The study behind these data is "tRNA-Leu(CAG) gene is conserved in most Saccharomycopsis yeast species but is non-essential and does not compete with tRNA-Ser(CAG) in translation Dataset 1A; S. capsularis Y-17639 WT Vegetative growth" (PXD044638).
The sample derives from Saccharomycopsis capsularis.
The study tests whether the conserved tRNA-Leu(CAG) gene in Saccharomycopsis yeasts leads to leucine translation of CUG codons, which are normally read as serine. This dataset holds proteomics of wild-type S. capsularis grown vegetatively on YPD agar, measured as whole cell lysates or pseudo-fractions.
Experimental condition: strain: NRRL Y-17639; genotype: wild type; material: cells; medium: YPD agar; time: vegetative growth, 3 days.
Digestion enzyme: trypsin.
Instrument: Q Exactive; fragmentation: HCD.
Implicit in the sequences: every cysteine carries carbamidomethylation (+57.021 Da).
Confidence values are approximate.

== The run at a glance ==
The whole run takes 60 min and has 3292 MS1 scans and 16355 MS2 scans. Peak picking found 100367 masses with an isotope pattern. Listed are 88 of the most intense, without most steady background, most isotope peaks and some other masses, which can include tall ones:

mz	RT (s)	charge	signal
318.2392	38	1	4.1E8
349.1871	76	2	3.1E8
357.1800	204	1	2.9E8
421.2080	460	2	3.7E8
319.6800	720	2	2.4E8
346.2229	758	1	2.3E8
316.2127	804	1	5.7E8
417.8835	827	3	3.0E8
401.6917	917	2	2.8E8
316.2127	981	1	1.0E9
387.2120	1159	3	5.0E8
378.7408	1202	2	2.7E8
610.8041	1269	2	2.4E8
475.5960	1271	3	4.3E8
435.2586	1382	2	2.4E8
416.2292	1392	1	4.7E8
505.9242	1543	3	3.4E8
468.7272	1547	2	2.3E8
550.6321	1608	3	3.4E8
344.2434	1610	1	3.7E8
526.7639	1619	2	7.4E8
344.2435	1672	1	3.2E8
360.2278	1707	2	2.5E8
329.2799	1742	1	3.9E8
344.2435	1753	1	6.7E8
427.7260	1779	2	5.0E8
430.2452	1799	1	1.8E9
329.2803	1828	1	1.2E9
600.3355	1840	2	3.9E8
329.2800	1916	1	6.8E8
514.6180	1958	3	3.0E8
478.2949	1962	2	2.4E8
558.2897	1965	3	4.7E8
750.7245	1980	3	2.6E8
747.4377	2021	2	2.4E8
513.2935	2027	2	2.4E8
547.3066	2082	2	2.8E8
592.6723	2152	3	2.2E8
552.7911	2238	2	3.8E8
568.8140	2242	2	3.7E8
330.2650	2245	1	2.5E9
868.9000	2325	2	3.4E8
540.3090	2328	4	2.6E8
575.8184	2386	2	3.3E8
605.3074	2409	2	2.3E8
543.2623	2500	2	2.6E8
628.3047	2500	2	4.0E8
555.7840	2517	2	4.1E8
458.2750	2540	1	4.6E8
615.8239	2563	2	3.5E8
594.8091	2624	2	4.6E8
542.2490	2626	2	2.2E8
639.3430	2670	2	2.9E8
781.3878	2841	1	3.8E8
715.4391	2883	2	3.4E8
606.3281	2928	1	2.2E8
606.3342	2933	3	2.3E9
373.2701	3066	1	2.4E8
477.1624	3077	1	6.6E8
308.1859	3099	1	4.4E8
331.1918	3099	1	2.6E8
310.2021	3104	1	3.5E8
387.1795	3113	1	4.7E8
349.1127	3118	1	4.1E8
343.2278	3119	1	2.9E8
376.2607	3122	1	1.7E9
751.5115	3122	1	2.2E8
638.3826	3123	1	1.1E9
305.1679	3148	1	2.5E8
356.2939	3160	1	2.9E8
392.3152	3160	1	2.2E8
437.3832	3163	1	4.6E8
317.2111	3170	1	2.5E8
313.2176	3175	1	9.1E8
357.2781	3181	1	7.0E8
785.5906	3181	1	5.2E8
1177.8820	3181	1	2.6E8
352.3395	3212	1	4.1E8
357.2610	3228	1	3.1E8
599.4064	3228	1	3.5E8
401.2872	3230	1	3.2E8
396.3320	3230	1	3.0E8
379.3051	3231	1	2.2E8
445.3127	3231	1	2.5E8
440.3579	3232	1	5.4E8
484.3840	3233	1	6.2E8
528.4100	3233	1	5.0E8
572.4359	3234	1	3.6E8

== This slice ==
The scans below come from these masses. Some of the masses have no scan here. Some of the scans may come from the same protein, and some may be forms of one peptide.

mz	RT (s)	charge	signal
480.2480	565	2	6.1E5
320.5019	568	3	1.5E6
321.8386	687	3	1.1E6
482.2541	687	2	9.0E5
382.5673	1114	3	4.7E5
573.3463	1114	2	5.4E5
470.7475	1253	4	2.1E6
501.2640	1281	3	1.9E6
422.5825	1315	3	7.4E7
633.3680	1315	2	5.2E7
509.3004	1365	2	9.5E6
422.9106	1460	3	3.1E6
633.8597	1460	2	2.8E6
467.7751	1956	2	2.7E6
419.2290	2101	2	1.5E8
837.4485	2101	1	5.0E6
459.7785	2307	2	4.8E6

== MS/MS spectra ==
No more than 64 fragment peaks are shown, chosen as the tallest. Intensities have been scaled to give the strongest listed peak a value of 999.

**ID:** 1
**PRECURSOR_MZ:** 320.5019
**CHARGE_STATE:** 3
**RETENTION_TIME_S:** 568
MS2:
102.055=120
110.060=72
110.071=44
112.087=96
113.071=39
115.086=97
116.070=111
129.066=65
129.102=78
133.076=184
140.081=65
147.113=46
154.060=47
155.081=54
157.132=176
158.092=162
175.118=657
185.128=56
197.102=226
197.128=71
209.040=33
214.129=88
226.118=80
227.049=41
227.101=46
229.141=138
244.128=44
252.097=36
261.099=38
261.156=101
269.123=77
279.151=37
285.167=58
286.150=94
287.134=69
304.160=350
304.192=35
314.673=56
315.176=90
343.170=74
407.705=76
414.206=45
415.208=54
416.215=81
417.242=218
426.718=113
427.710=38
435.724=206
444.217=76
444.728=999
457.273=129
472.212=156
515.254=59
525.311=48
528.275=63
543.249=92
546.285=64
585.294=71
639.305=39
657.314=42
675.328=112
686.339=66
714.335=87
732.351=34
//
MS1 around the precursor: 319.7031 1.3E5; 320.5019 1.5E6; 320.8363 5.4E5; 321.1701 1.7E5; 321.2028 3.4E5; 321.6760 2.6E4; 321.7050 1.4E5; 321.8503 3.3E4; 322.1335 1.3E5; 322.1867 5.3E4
What each peak is: y7 2+ at 444.73; y1 at 175.12; y2 at 304.16; y3 at 417.24; y7-H2O 2+ at 435.72; y1-NH3 at 158.09; internal-GREE at 472.21; E immonium at 102.06; y5 at 675.33; R-NH3 immonium at 112.09; y2-H2O at 286.15; b5 at 543.25; internal-GR at 214.13; y6 2+ at 416.22; y6-NH3 2+ at 407.71; internal-GRE at 343.17; y2-NH3 at 287.13; b2 at 129.07; y4 at 546.29; y4-H2O at 528.28; a5 at 515.25; b3 at 285.17; b4 at 414.21; y5-H2O at 657.31; b6-NH3 at 639.31
Leading candidate: AGREELER - 99%

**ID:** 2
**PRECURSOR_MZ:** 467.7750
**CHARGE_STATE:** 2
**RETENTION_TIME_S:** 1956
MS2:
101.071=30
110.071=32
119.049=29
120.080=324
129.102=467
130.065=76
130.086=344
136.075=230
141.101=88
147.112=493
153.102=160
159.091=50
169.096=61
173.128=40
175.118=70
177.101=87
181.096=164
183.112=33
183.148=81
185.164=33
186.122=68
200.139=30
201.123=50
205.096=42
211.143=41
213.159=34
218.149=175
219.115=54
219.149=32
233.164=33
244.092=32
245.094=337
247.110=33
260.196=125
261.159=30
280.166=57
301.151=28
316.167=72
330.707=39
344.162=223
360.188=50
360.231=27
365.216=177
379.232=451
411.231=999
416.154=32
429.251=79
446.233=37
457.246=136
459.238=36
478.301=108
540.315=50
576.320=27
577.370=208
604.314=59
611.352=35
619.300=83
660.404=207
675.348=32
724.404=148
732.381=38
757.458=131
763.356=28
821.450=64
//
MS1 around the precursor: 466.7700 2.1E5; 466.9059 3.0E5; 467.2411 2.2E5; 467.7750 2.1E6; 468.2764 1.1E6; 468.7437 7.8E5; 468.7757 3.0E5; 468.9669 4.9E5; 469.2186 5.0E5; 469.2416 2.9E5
What each peak is: y7 2+ at 411.23; y1 at 147.11; y1-H2O at 129.10; y7-CH4SO 2+ at 379.23; y1-NH3 at 130.09; internal-PM(ox) at 245.09; F immonium at 120.08; internal-PM(ox)V at 344.16; y5 at 577.37; y6-CH4SO at 660.40; y3 at 365.22; y2 at 218.15; y6 at 724.40; b4 at 457.25; y7-CH4SO at 757.46; y4 at 478.30; a2 at 183.15; a4 at 429.25; y7 at 821.45; internal-PM(ox)VIF at 604.31; internal-M(ox)V-CO at 219.12; y2-NH3 at 201.12; b2 at 211.14; internal-VI at 213.16; internal-M(ox)V at 247.11; internal-IF-CO at 233.16; internal-VI-CO at 185.16; internal-PM(ox)VIFA at 675.35; internal-IF at 261.16; y2-H2O at 200.14
Leading candidate: IPM(ox)VIFAK - 99%

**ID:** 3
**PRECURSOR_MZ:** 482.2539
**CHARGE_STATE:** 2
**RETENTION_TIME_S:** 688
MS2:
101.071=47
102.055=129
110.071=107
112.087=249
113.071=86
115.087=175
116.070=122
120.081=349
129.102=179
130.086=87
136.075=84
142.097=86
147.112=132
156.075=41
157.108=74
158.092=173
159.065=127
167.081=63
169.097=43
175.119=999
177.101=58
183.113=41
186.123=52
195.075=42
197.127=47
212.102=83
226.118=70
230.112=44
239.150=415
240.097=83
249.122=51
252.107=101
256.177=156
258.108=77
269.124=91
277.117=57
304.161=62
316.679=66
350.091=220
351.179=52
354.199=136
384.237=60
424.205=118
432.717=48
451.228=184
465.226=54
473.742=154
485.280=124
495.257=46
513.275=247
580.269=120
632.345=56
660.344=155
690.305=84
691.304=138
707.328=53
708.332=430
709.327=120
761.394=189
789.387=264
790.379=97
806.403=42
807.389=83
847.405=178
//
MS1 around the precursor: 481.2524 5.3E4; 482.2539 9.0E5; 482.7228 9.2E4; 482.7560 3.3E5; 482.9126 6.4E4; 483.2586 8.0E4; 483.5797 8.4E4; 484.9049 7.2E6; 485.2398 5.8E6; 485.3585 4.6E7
What each peak is: y1 at 175.12; y5 at 708.33; b2-NH3 at 239.15; F immonium at 120.08; b6 at 789.39; R-NH3 immonium at 112.09; b4 at 513.28; a6 at 761.39; y3 at 451.23; y6-NH3 at 847.41; y1-NH3 at 158.09; b2 at 256.18; b5 at 660.34; parent-NH3 2+ at 473.74; y5-NH3 at 691.30; E immonium at 102.06; a4 at 485.28; y4 at 580.27; y6-NH3 2+ at 424.21; internal-QE-H2O at 240.10; internal-QE at 258.11; y1-H2O at 157.11; y2 at 304.16; b3 at 384.24; internal-EF at 277.12; internal-EF-CO at 249.12; y6 2+ at 432.72; Q immonium at 101.07; internal-QE-CO at 230.11
Leading candidate: VRQEFER - 99%

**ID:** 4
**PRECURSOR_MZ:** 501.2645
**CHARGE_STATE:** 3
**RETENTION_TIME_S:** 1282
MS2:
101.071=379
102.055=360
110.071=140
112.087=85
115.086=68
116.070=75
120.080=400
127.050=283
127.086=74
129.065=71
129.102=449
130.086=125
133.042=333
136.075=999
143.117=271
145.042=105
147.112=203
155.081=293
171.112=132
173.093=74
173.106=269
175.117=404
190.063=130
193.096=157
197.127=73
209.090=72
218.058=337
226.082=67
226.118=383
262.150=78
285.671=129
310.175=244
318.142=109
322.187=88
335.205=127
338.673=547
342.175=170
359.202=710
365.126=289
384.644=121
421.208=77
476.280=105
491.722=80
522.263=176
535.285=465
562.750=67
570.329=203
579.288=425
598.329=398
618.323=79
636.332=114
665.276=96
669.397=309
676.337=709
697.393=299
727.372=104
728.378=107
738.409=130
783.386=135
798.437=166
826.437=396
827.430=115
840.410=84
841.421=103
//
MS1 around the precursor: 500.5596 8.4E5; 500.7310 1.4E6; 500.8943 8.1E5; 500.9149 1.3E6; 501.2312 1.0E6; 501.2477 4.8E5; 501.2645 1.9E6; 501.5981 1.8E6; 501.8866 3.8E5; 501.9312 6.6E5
What each peak is: Y immonium at 136.08; y3 at 359.20; y6 at 676.34; y6 2+ at 338.67; a2 at 129.10; y5 at 579.29; y1 at 175.12; b6 at 598.33; b8 at 826.44; E immonium at 102.06; a7 at 669.40; b7 at 697.39; internal-PG at 155.08; internal-VA-CO at 143.12; a6 at 570.33; y4 at 522.26; y3-NH3 at 342.18; a8 at 798.44; internal-VA at 171.11; internal-PGY at 318.14; R-NH3 immonium at 112.09; y2 at 262.15; internal-PG-CO at 127.09
Leading candidate: VGDRVAVEPGYPSR - 99%

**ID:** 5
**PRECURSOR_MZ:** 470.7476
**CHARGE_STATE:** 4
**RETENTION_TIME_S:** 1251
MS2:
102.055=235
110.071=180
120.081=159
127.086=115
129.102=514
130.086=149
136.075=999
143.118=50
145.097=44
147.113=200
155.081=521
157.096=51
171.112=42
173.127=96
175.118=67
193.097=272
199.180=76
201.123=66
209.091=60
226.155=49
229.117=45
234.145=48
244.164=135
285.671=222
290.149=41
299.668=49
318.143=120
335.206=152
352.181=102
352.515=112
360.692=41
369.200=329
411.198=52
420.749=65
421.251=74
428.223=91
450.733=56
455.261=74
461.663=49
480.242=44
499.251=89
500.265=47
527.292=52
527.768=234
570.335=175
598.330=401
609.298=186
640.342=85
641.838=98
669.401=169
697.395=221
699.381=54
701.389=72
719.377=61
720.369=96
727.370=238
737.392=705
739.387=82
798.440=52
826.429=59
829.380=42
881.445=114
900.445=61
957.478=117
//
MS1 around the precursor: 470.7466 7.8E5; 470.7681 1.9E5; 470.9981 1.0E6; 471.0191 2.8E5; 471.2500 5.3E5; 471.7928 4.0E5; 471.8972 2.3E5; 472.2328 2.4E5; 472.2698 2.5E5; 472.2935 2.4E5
Relative to scan 4, this peptide measures about 378.19 Da heavier. Recurring here: scan 4's b6, b7 and b8. Shifted by that mass, divided by the ion's charge: that scan's y2 to 640.34 (y5 here), y3 to 737.39 (y6 here), y4 to 900.45 (y7 here), y5 to 957.48 (y8 here), y6 2+ to 527.77 (y9 2+ here).
What each peak is: Y immonium at 136.08; y6 at 737.39; internal-PG at 155.08; a2 at 129.10; b6 at 598.33; y6 2+ at 369.20; E immonium at 102.06; y9 2+ at 527.77; b7 at 697.40; y1 at 147.11; a6 at 570.34; a7 at 669.40; y1-NH3 at 130.09; internal-PGY at 318.14; y8 at 957.48; internal-PG-CO at 127.09; y9 3+ isotope at 352.52; y9 3+ at 352.18; y6-NH3 at 720.37; b4 at 428.22; y5 at 640.34; internal-VE-CO at 201.12; y7 at 900.45; y6-H2O at 719.38; b8 at 826.43; y7 2+ at 450.73; b5 at 527.29; a8 at 798.44; b4-NH3 at 411.20; b2 at 157.10; internal-VA-CO at 143.12; b6 2+ at 299.67; y2 at 234.15; internal-VE at 229.12; internal-VA at 171.11
Leading candidate: VGDRVAVEPGYPSRYSK - 99%

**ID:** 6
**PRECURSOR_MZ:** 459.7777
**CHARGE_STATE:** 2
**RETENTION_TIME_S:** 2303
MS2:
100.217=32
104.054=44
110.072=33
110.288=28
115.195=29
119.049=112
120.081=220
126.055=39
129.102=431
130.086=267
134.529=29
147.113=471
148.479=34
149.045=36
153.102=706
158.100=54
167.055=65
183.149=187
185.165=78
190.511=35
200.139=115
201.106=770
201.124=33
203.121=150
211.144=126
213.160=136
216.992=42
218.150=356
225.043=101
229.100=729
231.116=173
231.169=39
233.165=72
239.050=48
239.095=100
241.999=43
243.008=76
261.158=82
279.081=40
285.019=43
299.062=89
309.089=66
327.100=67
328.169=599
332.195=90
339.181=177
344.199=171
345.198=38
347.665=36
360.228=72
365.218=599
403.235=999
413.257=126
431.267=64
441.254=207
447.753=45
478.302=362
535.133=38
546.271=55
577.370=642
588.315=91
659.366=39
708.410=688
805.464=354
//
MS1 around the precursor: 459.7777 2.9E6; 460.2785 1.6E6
Against scan 2, the neutral mass is about 15.99 Da lighter. Recurring here: that scan's b2, y1, y2, y3, y4 and y5. Moved by the same mass, divided by the ion's charge: that scan's b4 to 441.25, y6 to 708.41, y7 to 805.46, y7 2+ to 403.24.
What each peak is: y7 2+ at 403.24; internal-PM-CO at 201.11; internal-PM at 229.10; y6 at 708.41; y5 at 577.37; internal-PMV at 328.17; y3 at 365.22; y1 at 147.11; y1-H2O at 129.10; y4 at 478.30; y2 at 218.15; y7 at 805.46; y1-NH3 at 130.09; F immonium at 120.08; b4 at 441.25; a2 at 183.15; internal-MV at 231.12; internal-MVI at 344.20; internal-MV-CO at 203.12; internal-VI at 213.16; a4 at 413.26; b2 at 211.14; y2-H2O at 200.14; internal-IFA at 332.20; internal-IF at 261.16; internal-VI-CO at 185.17; internal-IF-CO at 233.17; internal-VIF at 360.23; internal-VIFA at 431.27; M immonium at 104.05; y2-NH3 at 201.12
Leading candidate: IPMVIFAK - 99%

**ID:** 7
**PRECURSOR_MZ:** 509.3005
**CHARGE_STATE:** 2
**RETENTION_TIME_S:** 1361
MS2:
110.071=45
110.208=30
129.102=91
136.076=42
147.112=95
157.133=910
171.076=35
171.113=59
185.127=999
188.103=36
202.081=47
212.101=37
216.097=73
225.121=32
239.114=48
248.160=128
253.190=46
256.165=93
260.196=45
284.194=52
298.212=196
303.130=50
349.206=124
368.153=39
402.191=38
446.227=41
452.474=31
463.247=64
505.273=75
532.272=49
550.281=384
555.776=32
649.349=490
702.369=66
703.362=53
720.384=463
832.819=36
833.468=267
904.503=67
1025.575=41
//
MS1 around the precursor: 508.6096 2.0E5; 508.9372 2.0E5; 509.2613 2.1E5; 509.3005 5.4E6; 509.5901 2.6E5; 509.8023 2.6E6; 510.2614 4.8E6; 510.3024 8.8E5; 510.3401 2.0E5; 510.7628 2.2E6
What each peak is: b2 at 185.13; a2 at 157.13; y6 at 649.35; y7 at 720.38; y5 at 550.28; y8 at 833.47; b3 at 298.21; y2 at 248.16; y3 at 349.21; y1 at 147.11; internal-ALA at 256.17; y1-H2O at 129.10; internal-NT at 216.10; y9 at 904.50; y7-H2O at 702.37; y4 at 463.25; internal-AV at 171.11; y7-NH3 at 703.36; internal-LAV at 284.19; internal-SNT at 303.13; y5-H2O at 532.27; internal-SN at 202.08; internal-NT-CO at 188.10
Leading candidate: LALAVSNTTK - 99%

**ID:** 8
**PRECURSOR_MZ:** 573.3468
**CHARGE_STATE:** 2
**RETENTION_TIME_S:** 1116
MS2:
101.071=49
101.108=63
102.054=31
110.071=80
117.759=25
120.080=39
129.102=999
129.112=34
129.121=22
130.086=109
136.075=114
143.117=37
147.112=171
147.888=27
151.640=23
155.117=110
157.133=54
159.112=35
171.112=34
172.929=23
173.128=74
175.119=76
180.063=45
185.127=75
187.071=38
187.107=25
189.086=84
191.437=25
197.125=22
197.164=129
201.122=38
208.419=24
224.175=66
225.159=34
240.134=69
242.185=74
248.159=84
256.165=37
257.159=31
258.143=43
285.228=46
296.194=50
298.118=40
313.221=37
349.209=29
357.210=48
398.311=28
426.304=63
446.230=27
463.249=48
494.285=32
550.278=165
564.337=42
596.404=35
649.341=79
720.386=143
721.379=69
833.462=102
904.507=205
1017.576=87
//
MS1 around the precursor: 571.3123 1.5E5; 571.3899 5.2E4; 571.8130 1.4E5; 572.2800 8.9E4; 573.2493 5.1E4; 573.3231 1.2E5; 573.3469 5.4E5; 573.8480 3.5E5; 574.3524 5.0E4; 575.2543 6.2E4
Against scan 7, the neutral mass is about 128.09 Da heavier. Shared peaks include that scan's y2, y3, y4, y5, y6, y7, y8 and y9. Moved by the same mass: scan 7's b2 to 313.22 (b3 here), b3 to 426.30 (b4 here).
What each peak is: y1-H2O at 129.10; y9 at 904.51; y1 at 147.11; y5 at 550.28; y7 at 720.39; y1-NH3 at 130.09; y8 at 833.46; y10 at 1017.58; y2 at 248.16; y6 at 649.34; b2 at 242.19; internal-AVS-H2O at 240.13; b2-H2O at 224.18; b4 at 426.30; a1 at 101.11; b3-NH3 at 296.19; y4 at 463.25; a3 at 285.23; internal-AVS at 258.14; parent-H2O 2+ at 564.34; internal-ALA at 256.17; b3 at 313.22; b6 at 596.40; b2-NH3 at 225.16; y3 at 349.21; a4 at 398.31; y4-NH3 at 446.23
Leading candidate: KLALAVSNTTK - 99%

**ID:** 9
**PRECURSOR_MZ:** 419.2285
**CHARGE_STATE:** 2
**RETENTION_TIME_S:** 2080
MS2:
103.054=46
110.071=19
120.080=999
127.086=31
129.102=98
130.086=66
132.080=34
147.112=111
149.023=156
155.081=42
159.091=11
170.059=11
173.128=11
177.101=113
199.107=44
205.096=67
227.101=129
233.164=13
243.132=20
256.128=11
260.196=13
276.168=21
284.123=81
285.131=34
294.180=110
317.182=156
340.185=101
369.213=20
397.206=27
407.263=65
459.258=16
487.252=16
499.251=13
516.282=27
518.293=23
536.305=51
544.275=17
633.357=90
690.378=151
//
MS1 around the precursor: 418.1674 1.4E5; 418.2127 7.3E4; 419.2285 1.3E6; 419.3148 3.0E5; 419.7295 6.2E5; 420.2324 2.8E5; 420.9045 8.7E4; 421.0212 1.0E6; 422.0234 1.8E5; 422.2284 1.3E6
What each peak is: F immonium at 120.08; y5 2+ at 317.18; y6 at 690.38; internal-PE at 227.10; a2 at 177.10; y1 at 147.11; y2 at 294.18; internal-PEL at 340.19; y1-H2O at 129.10; y5 at 633.36; internal-GPE at 284.12; b2 at 205.10; y1-NH3 at 130.09; y3 at 407.26; y4 at 536.31; internal-PE-CO at 199.11; internal-GP at 155.08; internal-GP-CO at 127.09; a5 at 516.28; internal-GPEL at 397.21; y4-H2O at 518.29; y2-H2O at 276.17; internal-EL at 243.13; b5 at 544.28; internal-PELF at 487.25
Leading candidate: FGPELFK - 99%

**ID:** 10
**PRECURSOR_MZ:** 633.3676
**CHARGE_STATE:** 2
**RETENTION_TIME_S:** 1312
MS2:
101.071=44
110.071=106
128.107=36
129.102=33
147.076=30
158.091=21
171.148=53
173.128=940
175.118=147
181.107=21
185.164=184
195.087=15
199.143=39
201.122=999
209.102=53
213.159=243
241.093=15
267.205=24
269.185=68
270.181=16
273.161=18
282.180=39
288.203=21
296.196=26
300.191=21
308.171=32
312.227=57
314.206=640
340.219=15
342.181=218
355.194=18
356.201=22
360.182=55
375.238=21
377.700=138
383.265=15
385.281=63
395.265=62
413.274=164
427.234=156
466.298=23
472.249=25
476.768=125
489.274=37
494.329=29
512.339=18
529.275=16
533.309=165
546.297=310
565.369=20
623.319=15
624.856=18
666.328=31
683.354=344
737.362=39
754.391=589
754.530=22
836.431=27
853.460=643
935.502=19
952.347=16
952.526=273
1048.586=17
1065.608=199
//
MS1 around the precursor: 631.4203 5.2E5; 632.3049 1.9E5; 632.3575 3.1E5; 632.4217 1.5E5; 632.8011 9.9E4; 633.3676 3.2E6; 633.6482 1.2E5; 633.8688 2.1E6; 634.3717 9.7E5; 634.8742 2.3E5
What each peak is: b2 at 201.12; a2 at 173.13; y8 at 853.46; b3 at 314.21; y7 at 754.39; y6 at 683.35; y5 at 546.30; y9 at 952.53; internal-VL at 213.16; y6 2+ at 342.18; y10 at 1065.61; internal-VL-CO at 185.16; y10 2+ at 533.31; b4 at 413.27; y8 2+ at 427.23; y1 at 175.12; y7 2+ at 377.70; y9 2+ at 476.77; H immonium at 110.07; a4 at 385.28; b4-H2O at 395.27; internal-VLV at 312.23; internal-VV-CO at 171.15; internal-AH at 209.10; internal-VV at 199.14; y7-NH3 at 737.36; y4 at 489.27; internal-VAH at 308.17; y6-NH3 at 666.33; b5-H2O at 494.33; y8-NH3 at 836.43; b3-H2O at 296.20; y4-NH3 at 472.25; y1-NH3 at 158.09; y2 at 288.20; internal-AH-CO at 181.11; b6-H2O at 565.37; y9-NH3 at 935.50; b5 at 512.34; parent-NH3 2+ at 624.86; y10-NH3 at 1048.59; y5-NH3 at 529.28; internal-VVA at 270.18; internal-HG at 195.09; internal-LVVA at 383.27
Leading candidate: TVLVVAHGNSLR - 99%

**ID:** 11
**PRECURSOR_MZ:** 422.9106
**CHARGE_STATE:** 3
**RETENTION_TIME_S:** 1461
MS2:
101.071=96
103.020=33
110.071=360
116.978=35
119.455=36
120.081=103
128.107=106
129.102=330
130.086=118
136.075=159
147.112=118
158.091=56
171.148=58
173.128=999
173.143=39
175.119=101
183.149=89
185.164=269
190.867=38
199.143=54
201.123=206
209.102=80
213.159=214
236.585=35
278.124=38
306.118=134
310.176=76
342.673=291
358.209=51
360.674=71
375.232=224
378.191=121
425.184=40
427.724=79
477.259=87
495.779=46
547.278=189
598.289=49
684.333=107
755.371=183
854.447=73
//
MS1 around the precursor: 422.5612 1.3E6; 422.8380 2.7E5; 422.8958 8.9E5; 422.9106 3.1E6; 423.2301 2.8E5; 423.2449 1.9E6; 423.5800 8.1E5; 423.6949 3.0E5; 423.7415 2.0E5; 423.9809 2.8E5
Relative to scan 10, this peptide measures about 0.99 Da heavier. The peaks in common include scan 10's b2 and y1. Moved by the same mass, divided by the ion's charge: that scan's y5 to 547.28, y6 to 684.33, y6 2+ to 342.67, y7 to 755.37, y7 2+ to 378.19.
What each peak is: a2 at 173.13; H immonium at 110.07; y6 2+ at 342.67; internal-VL-CO at 185.16; y3 at 375.23; internal-VL at 213.16; b2 at 201.12; y5 at 547.28; y7 at 755.37; y7 2+ at 378.19; y6 at 684.33; y1 at 175.12; y9 2+ at 477.26; internal-AH at 209.10; y8 2+ at 427.72; y8 at 854.45; internal-VV-CO at 171.15; y1-NH3 at 158.09; internal-VV at 199.14; y3-NH3 at 358.21
Leading candidate: TVLVVAHGN(deam)SLR - 98%

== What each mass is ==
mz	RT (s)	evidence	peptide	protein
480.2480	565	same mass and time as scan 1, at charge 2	AGREELER	Cytochrome b-c1 complex subunit 8 (A0AAV5QQQ0)
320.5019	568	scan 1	AGREELER	Cytochrome b-c1 complex subunit 8 (A0AAV5QQQ0)
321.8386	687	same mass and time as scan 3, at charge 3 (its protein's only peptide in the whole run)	VRQEFER	Uncharacterized protein (A0AAV5QIN6) (rests on one peptide)
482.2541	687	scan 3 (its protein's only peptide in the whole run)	VRQEFER	Uncharacterized protein (A0AAV5QIN6) (rests on one peptide)
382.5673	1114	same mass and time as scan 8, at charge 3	KLALAVSNTTK	Ribosomal eL28/Mak16 domain-containing protein (A0AAV5QJP6)
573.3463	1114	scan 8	KLALAVSNTTK	Ribosomal eL28/Mak16 domain-containing protein (A0AAV5QJP6)
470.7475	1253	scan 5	VGDRVAVEPGYPSRYSK	L-iditol 2-dehydrogenase (A0AAV5QMF9)
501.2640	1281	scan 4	VGDRVAVEPGYPSR	L-iditol 2-dehydrogenase (A0AAV5QMF9)
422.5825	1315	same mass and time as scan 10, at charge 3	TVLVVAHGNSLR	phosphoglycerate mutase (2,3-diphosphoglycerate-dependent) (A0AAV5QM16)
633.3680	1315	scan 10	TVLVVAHGNSLR	phosphoglycerate mutase (2,3-diphosphoglycerate-dependent) (A0AAV5QM16)
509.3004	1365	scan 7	LALAVSNTTK	Ribosomal eL28/Mak16 domain-containing protein (A0AAV5QJP6)
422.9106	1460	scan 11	TVLVVAHGN(deam)SLR	phosphoglycerate mutase (2,3-diphosphoglycerate-dependent) (A0AAV5QM16)
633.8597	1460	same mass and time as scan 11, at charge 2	TVLVVAHGN(deam)SLR	phosphoglycerate mutase (2,3-diphosphoglycerate-dependent) (A0AAV5QM16)
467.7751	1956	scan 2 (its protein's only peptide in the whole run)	IPM(ox)VIFAK	Uroporphyrinogen decarboxylase (A0AAV5QPI9) (rests on one peptide)
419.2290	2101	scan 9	FGPELFK	phosphoglycerate mutase (2,3-diphosphoglycerate-dependent) (A0AAV5QM16)
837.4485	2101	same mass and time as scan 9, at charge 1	FGPELFK	phosphoglycerate mutase (2,3-diphosphoglycerate-dependent) (A0AAV5QM16)
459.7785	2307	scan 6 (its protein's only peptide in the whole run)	IPMVIFAK	Uroporphyrinogen decarboxylase (A0AAV5QPI9) (rests on one peptide)

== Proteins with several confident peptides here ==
- Scans 4 and 5: 2 peptides of L-iditol 2-dehydrogenase (DASC09_026780, A0AAV5QMF9, Saccharomycopsis crataegensis). These scans cover residues 85-101 of its 356 residues.
- Scans 7 and 8: 2 peptides of Ribosomal eL28/Mak16 domain-containing protein (DASC09_021570, A0AAV5QJP6, Saccharomycopsis crataegensis). These scans cover residues 91-101 of its 134 residues.
- Scans 9, 10 and 11: 2 peptides of phosphoglycerate mutase (2,3-diphosphoglycerate-dependent) (DASC09_027150, A0AAV5QM16, Saccharomycopsis crataegensis). These scans cover residues 106-112 and 177-188 of its 249 residues.